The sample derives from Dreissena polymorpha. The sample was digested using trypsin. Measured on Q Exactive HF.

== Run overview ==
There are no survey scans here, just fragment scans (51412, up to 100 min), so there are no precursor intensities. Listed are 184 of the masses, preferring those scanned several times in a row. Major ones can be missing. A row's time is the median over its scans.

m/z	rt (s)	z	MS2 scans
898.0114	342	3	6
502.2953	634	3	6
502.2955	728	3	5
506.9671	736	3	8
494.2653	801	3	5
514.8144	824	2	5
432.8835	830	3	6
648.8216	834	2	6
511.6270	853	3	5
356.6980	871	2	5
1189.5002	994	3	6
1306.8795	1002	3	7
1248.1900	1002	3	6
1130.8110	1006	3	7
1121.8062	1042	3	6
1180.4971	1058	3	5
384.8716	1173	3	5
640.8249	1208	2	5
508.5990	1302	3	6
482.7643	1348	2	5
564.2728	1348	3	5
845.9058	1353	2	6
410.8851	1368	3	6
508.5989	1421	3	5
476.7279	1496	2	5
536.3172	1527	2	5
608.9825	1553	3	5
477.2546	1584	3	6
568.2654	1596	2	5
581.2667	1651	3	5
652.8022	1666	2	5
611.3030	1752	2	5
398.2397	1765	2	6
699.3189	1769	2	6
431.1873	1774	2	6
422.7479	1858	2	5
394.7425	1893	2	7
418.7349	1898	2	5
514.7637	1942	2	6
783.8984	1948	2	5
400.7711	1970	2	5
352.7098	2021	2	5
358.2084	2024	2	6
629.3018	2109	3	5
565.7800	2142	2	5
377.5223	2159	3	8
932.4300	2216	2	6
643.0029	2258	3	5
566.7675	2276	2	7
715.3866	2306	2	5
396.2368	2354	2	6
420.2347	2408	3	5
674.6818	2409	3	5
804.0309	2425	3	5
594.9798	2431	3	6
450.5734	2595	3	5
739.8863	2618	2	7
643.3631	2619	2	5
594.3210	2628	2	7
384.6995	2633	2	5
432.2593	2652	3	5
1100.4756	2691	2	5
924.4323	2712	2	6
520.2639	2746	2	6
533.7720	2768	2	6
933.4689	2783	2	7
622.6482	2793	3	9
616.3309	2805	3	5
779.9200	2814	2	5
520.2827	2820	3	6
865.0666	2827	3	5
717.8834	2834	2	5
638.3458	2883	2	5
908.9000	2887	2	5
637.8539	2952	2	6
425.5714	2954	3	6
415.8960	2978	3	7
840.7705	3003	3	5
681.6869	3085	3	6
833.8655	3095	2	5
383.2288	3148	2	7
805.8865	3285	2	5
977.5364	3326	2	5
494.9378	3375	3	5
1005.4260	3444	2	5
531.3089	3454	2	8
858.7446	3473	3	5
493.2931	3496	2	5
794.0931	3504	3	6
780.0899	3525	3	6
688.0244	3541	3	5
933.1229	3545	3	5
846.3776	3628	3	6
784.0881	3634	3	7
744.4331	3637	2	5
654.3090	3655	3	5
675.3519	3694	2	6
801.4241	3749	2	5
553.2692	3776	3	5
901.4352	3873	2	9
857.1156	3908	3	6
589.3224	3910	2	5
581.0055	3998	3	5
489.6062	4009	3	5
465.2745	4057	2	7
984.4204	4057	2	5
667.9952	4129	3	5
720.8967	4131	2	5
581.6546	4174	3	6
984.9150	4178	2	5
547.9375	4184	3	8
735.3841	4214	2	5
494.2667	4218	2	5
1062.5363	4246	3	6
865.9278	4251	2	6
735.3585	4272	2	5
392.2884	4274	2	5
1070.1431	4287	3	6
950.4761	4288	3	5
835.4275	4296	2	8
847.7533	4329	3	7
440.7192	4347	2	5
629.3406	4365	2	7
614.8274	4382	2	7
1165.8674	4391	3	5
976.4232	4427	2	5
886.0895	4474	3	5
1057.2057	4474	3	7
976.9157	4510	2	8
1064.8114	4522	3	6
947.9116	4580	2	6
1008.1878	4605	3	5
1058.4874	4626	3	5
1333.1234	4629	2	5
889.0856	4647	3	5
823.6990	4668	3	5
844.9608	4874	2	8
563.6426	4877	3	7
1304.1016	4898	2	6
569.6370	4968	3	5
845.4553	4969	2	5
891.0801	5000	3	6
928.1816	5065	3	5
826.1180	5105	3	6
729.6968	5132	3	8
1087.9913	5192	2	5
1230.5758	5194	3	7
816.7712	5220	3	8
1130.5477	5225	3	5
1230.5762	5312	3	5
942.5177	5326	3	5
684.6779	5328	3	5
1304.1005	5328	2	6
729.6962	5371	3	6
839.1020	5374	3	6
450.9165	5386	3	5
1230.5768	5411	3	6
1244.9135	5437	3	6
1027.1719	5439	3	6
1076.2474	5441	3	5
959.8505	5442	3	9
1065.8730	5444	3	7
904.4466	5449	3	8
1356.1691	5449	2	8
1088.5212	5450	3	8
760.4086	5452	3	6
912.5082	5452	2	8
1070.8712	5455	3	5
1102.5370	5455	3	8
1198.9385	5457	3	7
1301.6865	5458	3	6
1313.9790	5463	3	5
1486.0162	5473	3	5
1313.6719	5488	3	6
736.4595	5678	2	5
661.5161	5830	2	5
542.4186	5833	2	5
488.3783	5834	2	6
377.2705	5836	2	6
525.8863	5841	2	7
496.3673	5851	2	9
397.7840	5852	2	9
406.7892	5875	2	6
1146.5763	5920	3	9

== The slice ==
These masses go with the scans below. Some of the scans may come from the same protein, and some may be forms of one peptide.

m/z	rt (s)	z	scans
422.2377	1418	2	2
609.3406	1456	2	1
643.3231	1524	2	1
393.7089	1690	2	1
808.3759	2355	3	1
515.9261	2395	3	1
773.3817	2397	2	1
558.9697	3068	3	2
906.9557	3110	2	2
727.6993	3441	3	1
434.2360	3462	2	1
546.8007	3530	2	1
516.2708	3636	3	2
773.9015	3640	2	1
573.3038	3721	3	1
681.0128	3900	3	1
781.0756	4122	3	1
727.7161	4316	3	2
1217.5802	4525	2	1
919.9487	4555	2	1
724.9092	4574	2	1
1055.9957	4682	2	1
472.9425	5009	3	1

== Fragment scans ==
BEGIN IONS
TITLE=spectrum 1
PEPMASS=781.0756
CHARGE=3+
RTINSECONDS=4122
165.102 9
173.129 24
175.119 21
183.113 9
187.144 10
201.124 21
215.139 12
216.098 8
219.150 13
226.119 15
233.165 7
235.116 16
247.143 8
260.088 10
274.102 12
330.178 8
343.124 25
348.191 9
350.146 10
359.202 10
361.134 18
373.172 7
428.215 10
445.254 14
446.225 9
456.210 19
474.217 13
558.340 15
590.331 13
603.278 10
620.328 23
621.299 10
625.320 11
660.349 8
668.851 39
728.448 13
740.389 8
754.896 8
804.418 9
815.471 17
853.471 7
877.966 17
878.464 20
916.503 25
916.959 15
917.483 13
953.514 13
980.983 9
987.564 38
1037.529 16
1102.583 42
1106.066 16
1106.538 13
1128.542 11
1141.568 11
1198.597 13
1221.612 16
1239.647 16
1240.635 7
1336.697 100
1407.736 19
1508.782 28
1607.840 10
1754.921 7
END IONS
Shortlist:
1. ISGDTIFVTAPHDATSGIIGVNR	99%
Peaks accounted for: 173.13 a2; 175.12 y1; 183.11 b2-H2O; 187.14 internal TI-CO; 201.12 b2; 215.14 internal TI; 219.15 internal FV-CO; 247.14 internal FV; 260.09 internal SGD; 274.10 internal GDT; 348.19 internal FVT; 350.15 internal PHD; 361.13 internal SGDT; 373.17 b4; 445.25 y4; 446.23 a5; 456.21 b5-H2O; 474.22 b5; 558.34 y5; 620.33 b12(2+); 660.35 y13-NH3(2+); 668.85 y13(2+); 728.45 y7; 754.90 y15(2+); 804.42 y16(2+); 815.47 y8; 877.97 y17(2+); 878.46 y17(2+) iso1; 987.56 y10; 1102.58 b11; 1106.07 y22-NH3(2+); 1221.61 b12-H2O; 1239.65 b12; 1336.70 y13; 1407.74 y14; 1508.78 y15; 1607.84 y16; 1754.92 y17

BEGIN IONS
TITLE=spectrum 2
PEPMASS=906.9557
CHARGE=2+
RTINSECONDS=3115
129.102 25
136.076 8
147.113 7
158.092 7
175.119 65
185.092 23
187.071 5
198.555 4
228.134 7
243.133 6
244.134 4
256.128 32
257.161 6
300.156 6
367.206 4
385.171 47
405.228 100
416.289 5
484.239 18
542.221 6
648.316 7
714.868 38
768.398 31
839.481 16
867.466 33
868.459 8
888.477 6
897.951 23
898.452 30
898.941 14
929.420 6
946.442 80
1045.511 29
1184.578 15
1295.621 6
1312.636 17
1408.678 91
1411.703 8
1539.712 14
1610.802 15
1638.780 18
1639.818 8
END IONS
Shortlist:
1. (+42.01)-AAAEVQRVPSNAGDMVR	99%
Peaks accounted for: 158.09 y1-NH3; 175.12 y1; 185.09 b2; 228.13 a3; 256.13 b3; 257.16 y2-NH3; 300.16 internal AEV; 385.17 b4; 405.23 y3; 484.24 b5; 542.22 internal PSNAGD; 648.32 y6; 714.87 y13(2+); 768.40 b7; 867.47 b8; 897.95 p-H2O(2+); 898.45 p-NH3(2+); 929.42 y9-NH3; 946.44 y9; 1045.51 y10; 1184.58 y11-NH3; 1312.64 y12-NH3; 1408.68 b14; 1411.70 y13-NH3; 1539.71 b15; 1610.80 y15-H2O; 1638.78 b16

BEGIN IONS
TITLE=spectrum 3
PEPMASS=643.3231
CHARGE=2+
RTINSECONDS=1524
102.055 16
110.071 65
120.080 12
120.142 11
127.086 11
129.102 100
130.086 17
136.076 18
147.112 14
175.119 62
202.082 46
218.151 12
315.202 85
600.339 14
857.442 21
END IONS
Shortlist:
1. NSNIEQGEVPAK	99%
Peaks accounted for: 102.06 Imm-E; 129.10 y1-H2O; 130.09 y1-NH3; 147.11 y1; 202.08 b2; 218.15 y2; 315.20 y3; 600.34 y6; 857.44 y8

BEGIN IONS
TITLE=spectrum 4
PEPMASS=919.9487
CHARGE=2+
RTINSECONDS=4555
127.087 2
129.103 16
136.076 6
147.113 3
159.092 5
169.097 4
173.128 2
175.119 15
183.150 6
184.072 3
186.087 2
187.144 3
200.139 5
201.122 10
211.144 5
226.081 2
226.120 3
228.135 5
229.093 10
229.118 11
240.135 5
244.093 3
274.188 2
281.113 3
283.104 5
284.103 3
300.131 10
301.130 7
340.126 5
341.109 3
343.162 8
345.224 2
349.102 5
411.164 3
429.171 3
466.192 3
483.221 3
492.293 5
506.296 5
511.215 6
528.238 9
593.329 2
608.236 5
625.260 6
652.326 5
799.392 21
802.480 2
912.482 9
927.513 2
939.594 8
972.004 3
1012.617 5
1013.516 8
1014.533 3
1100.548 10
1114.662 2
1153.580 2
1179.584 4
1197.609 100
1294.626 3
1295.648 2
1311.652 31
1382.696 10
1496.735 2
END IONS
Shortlist:
1. VENNANPSTIFC(+57.02)FAVR	99%
Peaks accounted for: 175.12 y1; 186.09 internal NA; 201.12 a2; 226.08 internal EN-H2O; 229.09 internal NN; 229.12 b2; 244.09 internal EN; 274.19 y2; 300.13 internal NNA; 343.16 b3; 345.22 y3; 429.17 internal ENNA; 492.29 y4; 511.22 b5-NH3; 528.24 b5; 625.26 b6-NH3; 652.33 y5; 799.39 y6; 912.48 y7; 1013.52 y8; 1100.55 y9; 1179.58 y10-H2O; 1197.61 y10; 1294.63 y11-NH3; 1311.65 y11; 1382.70 y12; 1496.74 y13

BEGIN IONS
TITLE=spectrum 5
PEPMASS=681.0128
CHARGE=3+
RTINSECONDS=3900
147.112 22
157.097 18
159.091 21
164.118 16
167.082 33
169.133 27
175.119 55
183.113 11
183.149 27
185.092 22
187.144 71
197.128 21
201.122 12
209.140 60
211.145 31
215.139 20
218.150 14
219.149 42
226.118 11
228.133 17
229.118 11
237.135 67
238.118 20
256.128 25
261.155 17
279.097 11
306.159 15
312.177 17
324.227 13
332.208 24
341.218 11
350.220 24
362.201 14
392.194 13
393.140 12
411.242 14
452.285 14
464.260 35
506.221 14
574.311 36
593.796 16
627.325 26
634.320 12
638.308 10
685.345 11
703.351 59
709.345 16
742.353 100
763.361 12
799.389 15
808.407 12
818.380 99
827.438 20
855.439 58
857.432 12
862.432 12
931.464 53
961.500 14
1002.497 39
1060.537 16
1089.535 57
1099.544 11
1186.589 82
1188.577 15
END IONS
Shortlist:
1. HVINYDLPSAIDEYVHR	99%
Peaks accounted for: 157.10 internal PS-CO; 167.08 internal PS-H2O; 175.12 y1; 183.15 internal LP-CO; 185.09 internal PS; 201.12 internal DL-CO; 209.14 a2; 211.15 internal LP; 228.13 internal IN; 229.12 internal DL; 237.14 b2; 238.12 internal PSA-H2O; 256.13 internal PSA; 279.10 internal YD; 312.18 y2; 332.21 b3-H2O; 350.22 b3; 393.14 internal NYD; 411.24 y3; 464.26 b4; 506.22 internal INYD; 574.31 y4; 593.80 y10(2+); 627.33 b5; 685.35 y5-H2O; 703.35 y5; 742.35 b6; 818.38 y6; 827.44 a7; 855.44 b7; 931.46 y7; 1002.50 y8; 1089.54 y9; 1186.59 y10

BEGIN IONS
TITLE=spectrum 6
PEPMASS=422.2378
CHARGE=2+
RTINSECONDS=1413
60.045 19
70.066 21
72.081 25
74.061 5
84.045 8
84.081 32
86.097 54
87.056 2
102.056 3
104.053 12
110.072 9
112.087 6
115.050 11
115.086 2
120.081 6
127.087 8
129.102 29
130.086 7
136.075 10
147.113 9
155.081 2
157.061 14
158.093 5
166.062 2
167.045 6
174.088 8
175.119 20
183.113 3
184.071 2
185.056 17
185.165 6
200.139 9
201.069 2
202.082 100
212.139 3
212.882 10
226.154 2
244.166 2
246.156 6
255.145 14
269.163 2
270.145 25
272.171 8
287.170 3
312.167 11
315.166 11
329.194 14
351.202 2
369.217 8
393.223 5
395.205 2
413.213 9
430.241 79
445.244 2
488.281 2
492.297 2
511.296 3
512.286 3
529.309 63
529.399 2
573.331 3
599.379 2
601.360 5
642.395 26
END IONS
Shortlist:
1. SNIVTGPR	99%
Peaks accounted for: 60.05 a1; 70.07 Imm-P; 72.08 Imm-V; 74.06 Imm-T; 86.10 Imm-L/I; 87.06 Imm-N; 112.09 Imm-R-NH3; 127.09 internal GP-CO; 155.08 internal GP; 158.09 y1-NH3; 174.09 a2; 175.12 y1; 184.07 b2-H2O; 185.06 b2-NH3; 202.08 b2; 255.15 y2-NH3; 272.17 y2; 287.17 a3; 312.17 y3-NH3; 315.17 b3; 329.19 y3; 413.21 y4-NH3; 430.24 y4; 511.30 y5-H2O; 512.29 y5-NH3; 529.31 y5; 642.40 y6

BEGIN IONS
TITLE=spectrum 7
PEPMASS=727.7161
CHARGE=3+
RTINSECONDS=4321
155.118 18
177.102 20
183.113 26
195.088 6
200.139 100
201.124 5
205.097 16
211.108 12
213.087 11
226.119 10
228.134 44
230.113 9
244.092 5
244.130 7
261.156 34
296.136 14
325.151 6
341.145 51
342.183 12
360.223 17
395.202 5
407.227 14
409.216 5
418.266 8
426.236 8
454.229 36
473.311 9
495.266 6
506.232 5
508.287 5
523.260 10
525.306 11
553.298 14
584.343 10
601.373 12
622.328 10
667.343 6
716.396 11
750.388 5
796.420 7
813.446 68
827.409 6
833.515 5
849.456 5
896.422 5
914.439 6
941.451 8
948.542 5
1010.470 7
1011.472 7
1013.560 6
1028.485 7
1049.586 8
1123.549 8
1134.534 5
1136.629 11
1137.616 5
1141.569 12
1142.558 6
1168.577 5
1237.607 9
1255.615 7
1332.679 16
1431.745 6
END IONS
Shortlist:
1. NLNLTGHVGFDSLPDQLVNK	99%
Peaks accounted for: 177.10 internal GF-CO; 183.11 internal SL-H2O; 195.09 internal GH; 200.14 a2; 201.12 internal SL; 205.10 internal GF; 211.11 b2-NH3; 213.09 internal PD; 228.13 b2; 244.09 internal DQ; 244.13 y2-NH3; 261.16 y2; 296.14 internal TGH; 325.15 b3-NH3; 341.15 internal PDQ; 342.18 b3; 360.22 y3; 395.20 internal TGHV; 407.23 y7(2+); 454.23 internal LPDQ; 473.31 y4; 553.30 internal PDQLV; 584.34 y5-NH3; 601.37 y5; 667.34 internal PDQLVN; 716.40 y6; 750.39 b7; 796.42 y7-NH3; 813.45 y7; 849.46 b8; 1013.56 y9; 1168.58 b11; 1237.61 b12-H2O; 1255.62 b12; 1332.68 y12; 1431.75 y13

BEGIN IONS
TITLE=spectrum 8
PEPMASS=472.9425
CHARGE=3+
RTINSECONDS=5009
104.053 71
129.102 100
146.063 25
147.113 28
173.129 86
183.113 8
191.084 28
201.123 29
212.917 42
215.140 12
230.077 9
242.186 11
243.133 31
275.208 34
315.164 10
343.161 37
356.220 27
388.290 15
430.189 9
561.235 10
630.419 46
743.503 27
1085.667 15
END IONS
Shortlist:
1. MSLNDLIELLKK	99%
Peaks accounted for: 104.05 Imm-M; 129.10 y1-H2O; 147.11 y1; 191.08 a2; 275.21 y2; 315.16 internal SLN; 343.16 internal LND; 356.22 internal LIE; 388.29 y3; 561.24 b5; 630.42 y5; 743.50 y6

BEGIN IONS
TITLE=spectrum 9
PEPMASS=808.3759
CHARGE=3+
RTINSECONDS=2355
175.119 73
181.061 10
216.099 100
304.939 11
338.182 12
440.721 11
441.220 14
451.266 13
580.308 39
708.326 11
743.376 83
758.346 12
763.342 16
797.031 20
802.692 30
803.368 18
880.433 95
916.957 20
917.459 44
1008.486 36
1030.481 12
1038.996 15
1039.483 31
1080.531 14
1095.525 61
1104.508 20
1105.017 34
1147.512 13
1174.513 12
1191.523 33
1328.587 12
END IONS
Shortlist:
1. TNMEDLRETTHSQHYELYR	99%
Peaks accounted for: 175.12 y1; 216.10 b2; 338.18 y2; 440.72 y6(2+); 451.27 y3; 580.31 y4; 708.33 b12(2+); 743.38 y5; 763.34 b13-H2O(2+); 802.69 p-NH3(3+); 880.43 y6; 916.96 y14(2+); 917.46 y14(2+) iso1; 1008.49 y7; 1030.48 y16-NH3(2+); 1039.00 y16(2+); 1095.53 y8; 1104.51 y17(2+); 1105.02 y17(2+) iso1; 1174.51 b10-NH3; 1191.52 b10; 1328.59 b11

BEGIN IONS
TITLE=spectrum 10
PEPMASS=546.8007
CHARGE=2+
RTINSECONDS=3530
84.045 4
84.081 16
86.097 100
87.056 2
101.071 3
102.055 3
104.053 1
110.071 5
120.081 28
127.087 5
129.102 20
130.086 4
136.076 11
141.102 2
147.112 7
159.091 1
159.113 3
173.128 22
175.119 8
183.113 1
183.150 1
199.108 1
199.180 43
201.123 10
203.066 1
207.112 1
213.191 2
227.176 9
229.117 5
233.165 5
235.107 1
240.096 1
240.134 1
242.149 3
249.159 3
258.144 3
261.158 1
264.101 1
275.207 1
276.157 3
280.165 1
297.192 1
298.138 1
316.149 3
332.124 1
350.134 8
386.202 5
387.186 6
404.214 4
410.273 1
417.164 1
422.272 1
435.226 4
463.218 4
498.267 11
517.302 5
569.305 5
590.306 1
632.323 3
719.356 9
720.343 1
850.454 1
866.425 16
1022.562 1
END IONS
Shortlist:
1. LLFSDIQEK	99%
Peaks accounted for: 84.05 Imm-E-H2O; 84.08 Imm-K-NH3; 86.10 Imm-L/I; 101.07 Imm-Q; 102.06 Imm-E; 120.08 Imm-F; 129.10 y1-H2O; 130.09 y1-NH3; 147.11 y1; 199.18 a2; 201.12 internal DI-CO; 203.07 internal SD; 207.11 internal FS-CO; 227.18 b2; 229.12 internal DI; 233.17 internal LF-CO; 235.11 internal FS; 242.15 internal IQ; 258.14 y2-H2O; 261.16 internal LF; 276.16 y2; 298.14 internal SDI-H2O; 316.15 internal SDI; 332.12 internal FSD-H2O; 350.13 internal FSD; 386.20 y3-H2O; 387.19 y3-NH3; 404.21 y3; 463.22 internal LFSD; 517.30 y4; 632.32 y5; 719.36 y6; 866.43 y7

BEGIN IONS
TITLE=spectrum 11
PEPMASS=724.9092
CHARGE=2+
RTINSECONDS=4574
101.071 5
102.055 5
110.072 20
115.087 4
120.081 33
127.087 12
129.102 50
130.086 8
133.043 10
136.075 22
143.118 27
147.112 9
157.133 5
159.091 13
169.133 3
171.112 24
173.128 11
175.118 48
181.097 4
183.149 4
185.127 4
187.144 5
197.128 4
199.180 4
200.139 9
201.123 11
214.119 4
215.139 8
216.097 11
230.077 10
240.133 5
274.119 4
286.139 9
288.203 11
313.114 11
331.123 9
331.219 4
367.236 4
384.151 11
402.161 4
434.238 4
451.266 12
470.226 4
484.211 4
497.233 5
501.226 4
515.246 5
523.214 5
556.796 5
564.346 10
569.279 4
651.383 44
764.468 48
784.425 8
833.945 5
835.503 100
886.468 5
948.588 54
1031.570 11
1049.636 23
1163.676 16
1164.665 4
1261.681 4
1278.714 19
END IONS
Shortlist:
1. VADNTLALSIYLR	99%
Peaks accounted for: 136.08 Imm-Y; 143.12 a2; 157.13 internal LA-CO; 171.11 b2; 173.13 internal LS-CO; 175.12 y1; 185.13 internal LA; 187.14 internal TL-CO; 197.13 internal TL-H2O; 201.12 internal LS; 215.14 internal TL; 216.10 internal NT; 230.08 internal DN; 286.14 b3; 288.20 y2; 313.11 internal DNT-H2O; 331.12 internal DNT; 402.16 internal ADNT; 434.24 y3-NH3; 451.27 y3; 501.23 b5; 564.35 y4; 651.38 y5; 764.47 y6; 835.50 y7; 948.59 y8; 1049.64 y9; 1163.68 y10; 1261.68 y11-NH3; 1278.71 y11

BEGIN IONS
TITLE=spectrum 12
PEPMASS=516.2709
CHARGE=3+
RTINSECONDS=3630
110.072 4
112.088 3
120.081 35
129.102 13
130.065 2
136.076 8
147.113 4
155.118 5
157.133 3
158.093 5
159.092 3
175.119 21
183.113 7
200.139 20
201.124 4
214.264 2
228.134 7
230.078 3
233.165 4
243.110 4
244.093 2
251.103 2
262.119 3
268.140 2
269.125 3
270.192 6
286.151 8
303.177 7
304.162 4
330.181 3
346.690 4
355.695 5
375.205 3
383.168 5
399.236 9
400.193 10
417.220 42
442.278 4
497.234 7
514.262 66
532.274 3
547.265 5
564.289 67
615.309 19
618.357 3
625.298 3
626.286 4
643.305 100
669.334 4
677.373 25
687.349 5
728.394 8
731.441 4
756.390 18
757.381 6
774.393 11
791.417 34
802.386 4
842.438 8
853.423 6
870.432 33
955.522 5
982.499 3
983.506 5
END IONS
Shortlist:
1. RLEDEINLFNQR	99%
Peaks accounted for: 112.09 Imm-R-NH3; 120.08 Imm-F; 158.09 y1-NH3; 175.12 y1; 200.14 internal IN-CO; 228.13 internal IN; 243.11 internal NQ; 262.12 internal FN; 270.19 b2; 286.15 y2-NH3; 303.18 y2; 375.21 internal NLF; 399.24 b3; 400.19 y3-NH3; 417.22 y3; 497.23 b4-NH3; 514.26 b4; 547.27 y4-NH3; 564.29 y4; 615.31 a5; 625.30 b5-H2O; 643.31 b5; 677.37 y5; 728.39 a6; 756.39 b6; 774.39 y6-NH3; 791.42 y6; 842.44 a7; 870.43 b7

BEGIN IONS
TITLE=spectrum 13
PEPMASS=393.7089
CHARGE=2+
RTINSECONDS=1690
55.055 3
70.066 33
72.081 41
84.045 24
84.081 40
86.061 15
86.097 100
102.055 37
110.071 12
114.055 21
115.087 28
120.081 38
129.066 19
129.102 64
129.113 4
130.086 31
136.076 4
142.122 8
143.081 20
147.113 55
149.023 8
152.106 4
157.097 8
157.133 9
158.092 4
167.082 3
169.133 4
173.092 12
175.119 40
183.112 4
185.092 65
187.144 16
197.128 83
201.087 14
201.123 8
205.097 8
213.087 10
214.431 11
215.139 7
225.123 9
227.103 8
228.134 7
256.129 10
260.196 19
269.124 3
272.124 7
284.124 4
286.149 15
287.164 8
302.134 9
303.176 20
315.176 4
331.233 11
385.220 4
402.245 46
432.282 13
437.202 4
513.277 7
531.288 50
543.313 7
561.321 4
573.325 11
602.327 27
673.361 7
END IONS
Compared with scan 2, this peptide measures about 1026.49 Da lighter. Shared peaks include scan 2's b2, b3 and y1.
Shortlist:
1. (+42.01)-AAAEVQR	99%
Peaks accounted for: 72.08 Imm-V; 84.05 Imm-E-H2O; 86.06 a1; 102.06 Imm-E; 114.06 b1; 129.11 Imm-R; 157.10 a2; 158.09 y1-NH3; 167.08 b2-H2O; 175.12 y1; 185.09 b2; 228.13 a3; 256.13 b3; 272.12 internal AAE; 286.15 y2-NH3; 303.18 y2; 385.22 y3-NH3; 402.25 y3; 513.28 y4-H2O; 531.29 y4; 602.33 y5; 673.36 y6

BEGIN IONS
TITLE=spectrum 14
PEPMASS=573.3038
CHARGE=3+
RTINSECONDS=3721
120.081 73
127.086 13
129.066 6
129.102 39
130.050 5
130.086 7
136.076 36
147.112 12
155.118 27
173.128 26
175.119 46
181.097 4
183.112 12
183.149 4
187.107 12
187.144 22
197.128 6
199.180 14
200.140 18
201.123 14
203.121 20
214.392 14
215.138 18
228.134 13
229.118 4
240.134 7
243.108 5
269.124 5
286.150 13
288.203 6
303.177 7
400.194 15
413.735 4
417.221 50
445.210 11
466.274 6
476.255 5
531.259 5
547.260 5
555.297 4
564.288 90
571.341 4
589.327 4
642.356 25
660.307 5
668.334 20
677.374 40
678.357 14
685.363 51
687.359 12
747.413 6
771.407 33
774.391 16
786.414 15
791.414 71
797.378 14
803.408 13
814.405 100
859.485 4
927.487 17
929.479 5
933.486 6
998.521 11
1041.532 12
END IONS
Against scan 12, this peptide measures about 171.10 Da heavier. The peaks in common include that scan's y1, y2, y3, y4, y5 and y6. Shifted by that mass: that scan's b4 to 685.36 (b5 here), b5 to 814.41 (b6 here), b6 to 927.49 (b7 here), b7 to 1041.53 (b8 here).
Shortlist:
1. K(+43.01)RLEDEINLFNQR	90%
Peaks accounted for: 120.08 Imm-F; 175.12 y1; 200.14 internal IN-CO; 228.13 internal IN; 243.11 internal NQ; 286.15 y2-NH3; 303.18 y2; 400.19 y3-NH3; 417.22 y3; 547.26 y4-NH3; 564.29 y4; 668.33 b5-NH3; 677.37 y5; 685.36 b5; 774.39 y6-NH3; 786.41 a6; 791.41 y6; 797.38 b6-NH3; 814.41 b6; 927.49 b7; 1041.53 b8

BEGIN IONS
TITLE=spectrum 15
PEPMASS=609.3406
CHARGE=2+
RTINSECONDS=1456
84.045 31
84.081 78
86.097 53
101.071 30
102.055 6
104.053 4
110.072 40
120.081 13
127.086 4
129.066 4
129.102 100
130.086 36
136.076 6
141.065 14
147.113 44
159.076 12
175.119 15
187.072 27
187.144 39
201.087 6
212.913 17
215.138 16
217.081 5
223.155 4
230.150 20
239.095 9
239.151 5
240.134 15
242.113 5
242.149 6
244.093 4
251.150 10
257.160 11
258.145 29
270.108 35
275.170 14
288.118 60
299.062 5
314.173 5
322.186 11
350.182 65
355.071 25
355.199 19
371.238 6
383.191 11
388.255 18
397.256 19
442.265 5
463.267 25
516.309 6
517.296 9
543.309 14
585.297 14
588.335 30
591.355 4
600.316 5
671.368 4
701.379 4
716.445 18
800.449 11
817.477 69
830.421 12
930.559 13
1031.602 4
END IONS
Shortlist:
1. ADTITKAELQK	99%
Peaks accounted for: 84.05 Imm-E-H2O; 84.08 Imm-K-NH3; 86.10 Imm-L/I; 101.07 Imm-Q; 102.06 Imm-E; 129.10 y1-H2O; 130.09 y1-NH3; 147.11 y1; 159.08 a2; 187.07 b2; 257.16 y2-H2O; 258.15 y2-NH3; 270.11 b3-H2O; 275.17 y2; 288.12 b3; 314.17 internal AEL; 383.19 b4-H2O; 388.26 y3; 442.27 internal KAEL; 516.31 y9(2+); 517.30 y4; 588.34 y5; 701.38 b7; 800.45 y7-NH3; 817.48 y7; 830.42 b8; 930.56 y8; 1031.60 y9

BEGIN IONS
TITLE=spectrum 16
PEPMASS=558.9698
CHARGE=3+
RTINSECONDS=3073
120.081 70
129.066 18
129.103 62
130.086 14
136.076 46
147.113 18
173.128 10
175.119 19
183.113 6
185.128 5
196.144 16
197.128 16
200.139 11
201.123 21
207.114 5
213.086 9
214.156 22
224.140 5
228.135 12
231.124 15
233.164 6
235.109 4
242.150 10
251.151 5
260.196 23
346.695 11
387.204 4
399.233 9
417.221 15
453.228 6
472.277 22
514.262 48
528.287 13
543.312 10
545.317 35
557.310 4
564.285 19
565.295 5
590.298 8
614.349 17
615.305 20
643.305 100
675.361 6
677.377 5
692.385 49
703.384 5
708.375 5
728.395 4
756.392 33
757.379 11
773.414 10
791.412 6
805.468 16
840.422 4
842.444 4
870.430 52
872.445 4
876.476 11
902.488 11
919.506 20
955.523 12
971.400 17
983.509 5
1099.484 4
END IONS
Relative to scan 12, the neutral mass is about 128.10 Da heavier. Shared peaks include that scan's b3, b4, b5, b6 and b7. Shifted by that mass: that scan's y3 to 545.32 (y4 here), y4 to 692.39 (y5 here), y5 to 805.47 (y6 here), y6 to 919.51 (y7 here).
Shortlist:
1. RLEDEINLFNQRK	99%
Peaks accounted for: 120.08 Imm-F; 129.10 y1-H2O; 130.09 y1-NH3; 147.11 y1; 200.14 internal IN-CO; 228.14 internal IN; 346.70 y5(2+); 399.23 b3; 514.26 b4; 528.29 y4-NH3; 545.32 y4; 615.31 a5; 643.31 b5; 675.36 y5-NH3; 692.39 y5; 728.40 a6; 756.39 b6; 805.47 y6; 870.43 b7; 902.49 y7-NH3; 919.51 y7; 955.52 a8; 983.51 b8

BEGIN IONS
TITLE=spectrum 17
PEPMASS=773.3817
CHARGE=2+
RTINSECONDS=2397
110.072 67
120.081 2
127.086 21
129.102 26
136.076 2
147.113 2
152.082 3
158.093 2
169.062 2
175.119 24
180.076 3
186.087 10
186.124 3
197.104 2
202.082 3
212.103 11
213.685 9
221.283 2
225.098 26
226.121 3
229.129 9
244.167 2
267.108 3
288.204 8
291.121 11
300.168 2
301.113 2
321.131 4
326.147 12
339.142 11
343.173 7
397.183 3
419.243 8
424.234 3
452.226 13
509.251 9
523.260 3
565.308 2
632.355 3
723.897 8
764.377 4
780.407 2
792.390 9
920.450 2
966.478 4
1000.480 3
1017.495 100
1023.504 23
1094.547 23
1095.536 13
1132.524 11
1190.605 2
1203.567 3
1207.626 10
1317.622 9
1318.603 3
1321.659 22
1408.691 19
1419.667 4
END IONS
Shortlist:
1. HSNLAGC(+57.02)QIINYR	99%
Peaks accounted for: 110.07 Imm-H; 136.08 Imm-Y; 158.09 y1-NH3; 175.12 y1; 197.10 a2; 202.08 internal SN; 225.10 b2; 321.13 b3-H2O; 339.14 b3; 452.23 b4; 523.26 b5; 565.31 y4; 764.38 p-H2O(2+); 966.48 y7; 1023.50 y8; 1094.55 b10; 1190.61 y10-NH3; 1207.63 y10; 1321.66 y11; 1408.69 y12

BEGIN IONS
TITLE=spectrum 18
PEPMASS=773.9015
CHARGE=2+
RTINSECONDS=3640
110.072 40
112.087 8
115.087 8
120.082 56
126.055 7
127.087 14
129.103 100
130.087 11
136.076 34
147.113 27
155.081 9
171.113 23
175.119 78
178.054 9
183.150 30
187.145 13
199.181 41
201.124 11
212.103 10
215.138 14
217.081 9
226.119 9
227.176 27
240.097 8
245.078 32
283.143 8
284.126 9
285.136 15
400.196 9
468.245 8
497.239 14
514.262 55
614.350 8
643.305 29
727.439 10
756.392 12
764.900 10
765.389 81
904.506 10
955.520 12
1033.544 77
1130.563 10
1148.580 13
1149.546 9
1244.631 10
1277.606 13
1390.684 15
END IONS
Same neutral mass as scan 12, at another charge and at about the same time. The peaks in common include that scan's b4, b5, b6 and y1.
Shortlist:
1. RLEDEINLFNQR	99%
Peaks accounted for: 112.09 Imm-R-NH3; 120.08 Imm-F; 175.12 y1; 217.08 internal ED-CO; 245.08 internal ED; 400.20 y3-NH3; 497.24 b4-NH3; 514.26 b4; 643.31 b5; 756.39 b6; 764.90 p-H2O(2+); 765.39 p-NH3(2+); 904.51 y7; 1033.54 y8; 1130.56 b9; 1148.58 y9; 1244.63 b10; 1277.61 y10; 1390.68 y11

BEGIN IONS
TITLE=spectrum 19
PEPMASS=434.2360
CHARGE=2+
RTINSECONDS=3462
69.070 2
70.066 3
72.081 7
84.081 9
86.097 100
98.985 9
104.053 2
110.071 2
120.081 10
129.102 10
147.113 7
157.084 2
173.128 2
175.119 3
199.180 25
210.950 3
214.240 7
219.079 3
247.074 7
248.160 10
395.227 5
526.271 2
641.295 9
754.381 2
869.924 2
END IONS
Shortlist:
1. LIDMFTK	99%
Peaks accounted for: 84.08 Imm-K-NH3; 86.10 Imm-L/I; 104.05 Imm-M; 120.08 Imm-F; 129.10 y1-H2O; 147.11 y1; 199.18 a2; 219.08 internal DM-CO; 247.07 internal DM; 248.16 y2; 395.23 y3; 526.27 y4; 641.30 y5; 754.38 y6

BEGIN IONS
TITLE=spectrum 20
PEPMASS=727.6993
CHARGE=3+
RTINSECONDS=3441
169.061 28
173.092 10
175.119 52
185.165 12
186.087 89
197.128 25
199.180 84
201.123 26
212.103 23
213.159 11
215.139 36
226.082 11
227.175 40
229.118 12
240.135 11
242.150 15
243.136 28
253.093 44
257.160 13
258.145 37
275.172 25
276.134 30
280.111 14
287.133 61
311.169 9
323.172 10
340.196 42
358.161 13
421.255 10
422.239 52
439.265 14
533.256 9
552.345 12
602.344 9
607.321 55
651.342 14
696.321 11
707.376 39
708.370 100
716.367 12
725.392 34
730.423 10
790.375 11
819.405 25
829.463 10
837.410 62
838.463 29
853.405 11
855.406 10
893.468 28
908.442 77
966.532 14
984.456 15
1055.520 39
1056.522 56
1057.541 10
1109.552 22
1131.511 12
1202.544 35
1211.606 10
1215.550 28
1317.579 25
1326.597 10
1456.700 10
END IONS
Shortlist:
1. ANTPNKVIQC(+57.02)FAETGQFQK	99%
Peaks accounted for: 169.06 b2-NH3; 185.17 internal VI-CO; 186.09 b2; 212.10 internal PN; 213.16 internal VI; 242.15 internal IQ; 257.16 y2-H2O; 258.15 y2-NH3; 275.17 y2; 276.13 internal QF; 287.13 b3; 340.20 internal PNK; 422.24 y3; 439.27 internal PNKV; 607.32 y5; 707.38 b7-H2O; 708.37 y6; 725.39 b7; 819.41 y7-H2O; 837.41 y7; 838.46 b8; 908.44 y8; 966.53 b9; 1055.52 y9; 1109.55 b10-NH3; 1215.55 y10; 1326.60 y11-NH3; 1456.70 y12

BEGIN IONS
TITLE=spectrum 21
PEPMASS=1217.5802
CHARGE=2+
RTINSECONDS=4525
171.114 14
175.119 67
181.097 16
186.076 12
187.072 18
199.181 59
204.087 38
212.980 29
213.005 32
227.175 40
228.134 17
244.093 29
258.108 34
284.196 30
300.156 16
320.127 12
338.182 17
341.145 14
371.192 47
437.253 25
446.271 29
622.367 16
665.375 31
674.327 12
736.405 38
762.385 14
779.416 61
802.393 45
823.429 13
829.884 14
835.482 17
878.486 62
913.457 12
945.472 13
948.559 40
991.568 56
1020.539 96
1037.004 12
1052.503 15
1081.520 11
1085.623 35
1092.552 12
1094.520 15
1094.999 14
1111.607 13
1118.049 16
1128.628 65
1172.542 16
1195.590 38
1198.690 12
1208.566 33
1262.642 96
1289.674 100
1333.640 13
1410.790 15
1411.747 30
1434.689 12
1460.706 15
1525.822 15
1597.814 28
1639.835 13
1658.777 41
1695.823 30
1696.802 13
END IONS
Shortlist: unassigned

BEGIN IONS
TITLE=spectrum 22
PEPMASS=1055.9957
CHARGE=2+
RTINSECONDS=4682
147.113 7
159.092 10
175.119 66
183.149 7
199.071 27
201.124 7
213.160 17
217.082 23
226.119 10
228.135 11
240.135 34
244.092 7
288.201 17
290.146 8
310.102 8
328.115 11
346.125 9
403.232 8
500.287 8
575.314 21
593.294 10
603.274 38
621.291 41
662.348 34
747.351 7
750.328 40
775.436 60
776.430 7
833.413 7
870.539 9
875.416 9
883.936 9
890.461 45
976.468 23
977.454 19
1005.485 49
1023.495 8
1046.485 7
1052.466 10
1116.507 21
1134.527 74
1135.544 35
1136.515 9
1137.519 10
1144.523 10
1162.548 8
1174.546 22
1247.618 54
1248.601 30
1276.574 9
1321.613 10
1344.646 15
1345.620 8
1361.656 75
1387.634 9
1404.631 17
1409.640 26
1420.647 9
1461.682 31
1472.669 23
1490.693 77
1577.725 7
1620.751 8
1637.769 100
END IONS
Shortlist:
1. (+42.01)-SSEKFENLEDDLSTAIDR	99%
Peaks accounted for: 175.12 y1; 199.07 b2-H2O; 201.12 internal LS; 217.08 b2; 228.14 internal NL; 244.09 internal EN; 290.15 y2; 328.12 b3-H2O; 346.13 b3; 403.23 y3; 575.31 y5; 593.29 a5; 603.27 b5-H2O; 621.29 b5; 662.35 y6; 750.33 b6; 775.44 y7; 890.46 y8; 977.45 b8; 1005.49 y9; 1116.51 y10-H2O; 1134.53 y10; 1247.62 y11; 1361.66 y12; 1490.69 y13; 1620.75 y14-NH3; 1637.77 y14

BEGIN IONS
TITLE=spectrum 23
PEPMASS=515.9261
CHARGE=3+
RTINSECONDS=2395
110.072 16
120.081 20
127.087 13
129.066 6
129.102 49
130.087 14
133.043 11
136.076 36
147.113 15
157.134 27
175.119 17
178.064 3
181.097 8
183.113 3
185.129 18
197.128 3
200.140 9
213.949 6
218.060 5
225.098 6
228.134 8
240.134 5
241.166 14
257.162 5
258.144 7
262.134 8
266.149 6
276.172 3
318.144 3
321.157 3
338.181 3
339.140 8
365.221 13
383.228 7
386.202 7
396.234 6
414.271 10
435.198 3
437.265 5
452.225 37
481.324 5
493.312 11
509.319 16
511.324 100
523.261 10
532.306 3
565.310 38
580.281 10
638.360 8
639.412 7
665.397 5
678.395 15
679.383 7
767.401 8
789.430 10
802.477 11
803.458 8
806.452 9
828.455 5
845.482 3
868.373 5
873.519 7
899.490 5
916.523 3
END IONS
The same neutral mass as scan 17, at another charge and at about the same time. Recurring here: that scan's b2, b3, b4, b5, y1 and y4.
Shortlist:
1. HSNLAGC(+57.02)QIINYR	99%
Peaks accounted for: 110.07 Imm-H; 133.04 Imm-C(cam); 136.08 Imm-Y; 175.12 y1; 225.10 b2; 262.13 b5(2+); 321.16 y2-NH3; 338.18 y2; 339.14 b3; 386.20 internal SNLA; 435.20 b4-NH3; 452.23 b4; 523.26 b5; 565.31 y4; 580.28 b6; 678.40 y5; 789.43 y6-NH3; 806.45 y6; 868.37 b8

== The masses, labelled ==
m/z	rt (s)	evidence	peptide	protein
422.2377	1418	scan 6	SNIVTGPR	Septin (A0A9D4IMX2)
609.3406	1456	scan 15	ADTITKAELQK	Septin (A0A9D4IMX2)
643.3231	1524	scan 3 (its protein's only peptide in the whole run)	NSNIEQGEVPAK	WW domain-containing protein (A0A9D4N961) (rests on one peptide)
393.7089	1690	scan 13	(+42.01)-AAAEVQR	Septin (A0A9D4IMX2)
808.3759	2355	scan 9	TNMEDLRETTHSQHYELYR	Septin (A0A9D4IMX2)
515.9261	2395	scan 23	HSNLAGC(+57.02)QIINYR	Clathrin heavy chain linker core motif domain-containing protein (A0A9D4N2N6)
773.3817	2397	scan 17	HSNLAGC(+57.02)QIINYR	Clathrin heavy chain linker core motif domain-containing protein (A0A9D4N2N6)
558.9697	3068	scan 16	RLEDEINLFNQRK	Septin (A0A9D4IMX2)
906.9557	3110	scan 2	(+42.01)-AAAEVQRVPSNAGDMVR	Septin (A0A9D4IMX2)
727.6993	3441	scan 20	ANTPNKVIQC(+57.02)FAETGQFQK	Clathrin heavy chain linker core motif domain-containing protein (A0A9D4N2N6)
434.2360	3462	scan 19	LIDMFTK	RNA helicase (A0A9D4HE82)
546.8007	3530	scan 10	LLFSDIQEK	NACHT domain-containing protein (A0A9D4IFM6)
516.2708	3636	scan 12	RLEDEINLFNQR	Septin (A0A9D4IMX2)
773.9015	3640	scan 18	RLEDEINLFNQR	Septin (A0A9D4IMX2)
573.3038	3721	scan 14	K(+43.01)RLEDEINLFNQR	Septin (A0A9D4IMX2)
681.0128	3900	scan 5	HVINYDLPSAIDEYVHR	RNA helicase (A0A9D4HE82)
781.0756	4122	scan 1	ISGDTIFVTAPHDATSGIIGVNR	Clathrin heavy chain linker core motif domain-containing protein (A0A9D4N2N6)
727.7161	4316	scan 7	NLNLTGHVGFDSLPDQLVNK	Septin (A0A9D4IMX2)
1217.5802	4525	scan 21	no label	-
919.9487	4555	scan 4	VENNANPSTIFC(+57.02)FAVR	Clathrin heavy chain linker core motif domain-containing protein (A0A9D4N2N6)
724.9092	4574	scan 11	VADNTLALSIYLR	Clathrin heavy chain linker core motif domain-containing protein (A0A9D4N2N6)
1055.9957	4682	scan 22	(+42.01)-SSEKFENLEDDLSTAIDR	t-SNARE coiled-coil homology domain-containing protein (A0A9D4L2Q6)
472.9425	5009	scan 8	MSLNDLIELLKK	NACHT domain-containing protein (A0A9D4IFM6)

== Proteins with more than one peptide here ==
- Scans 1, 4, 11, 17, 20 and 23: 5 peptides of Clathrin heavy chain linker core motif domain-containing protein (DPMN_010658, A0A9D4N2N6). These scans cover residues 154-166, 215-230, 307-329 and 478-509 of its 727 residues.
- Scans 2, 6, 7, 9, 12, 13, 14, 15, 16 and 18: 9 peptides of Septin (DPMN_159526, A0A9D4IMX2). These scans cover residues 2-18, 30-57, 208-218, 303-321 and 405-418 of its 433 residues.
- Scans 5 and 19: 2 peptides of RNA helicase (DPMN_105108, A0A9D4HE82). These scans cover residues 165-171 and 349-365 of its 479 residues.
- Scans 8 and 10: 2 peptides of NACHT domain-containing protein (DPMN_171507, A0A9D4IFM6). These scans cover residues 66-77 and 521-529 of its 730 residues.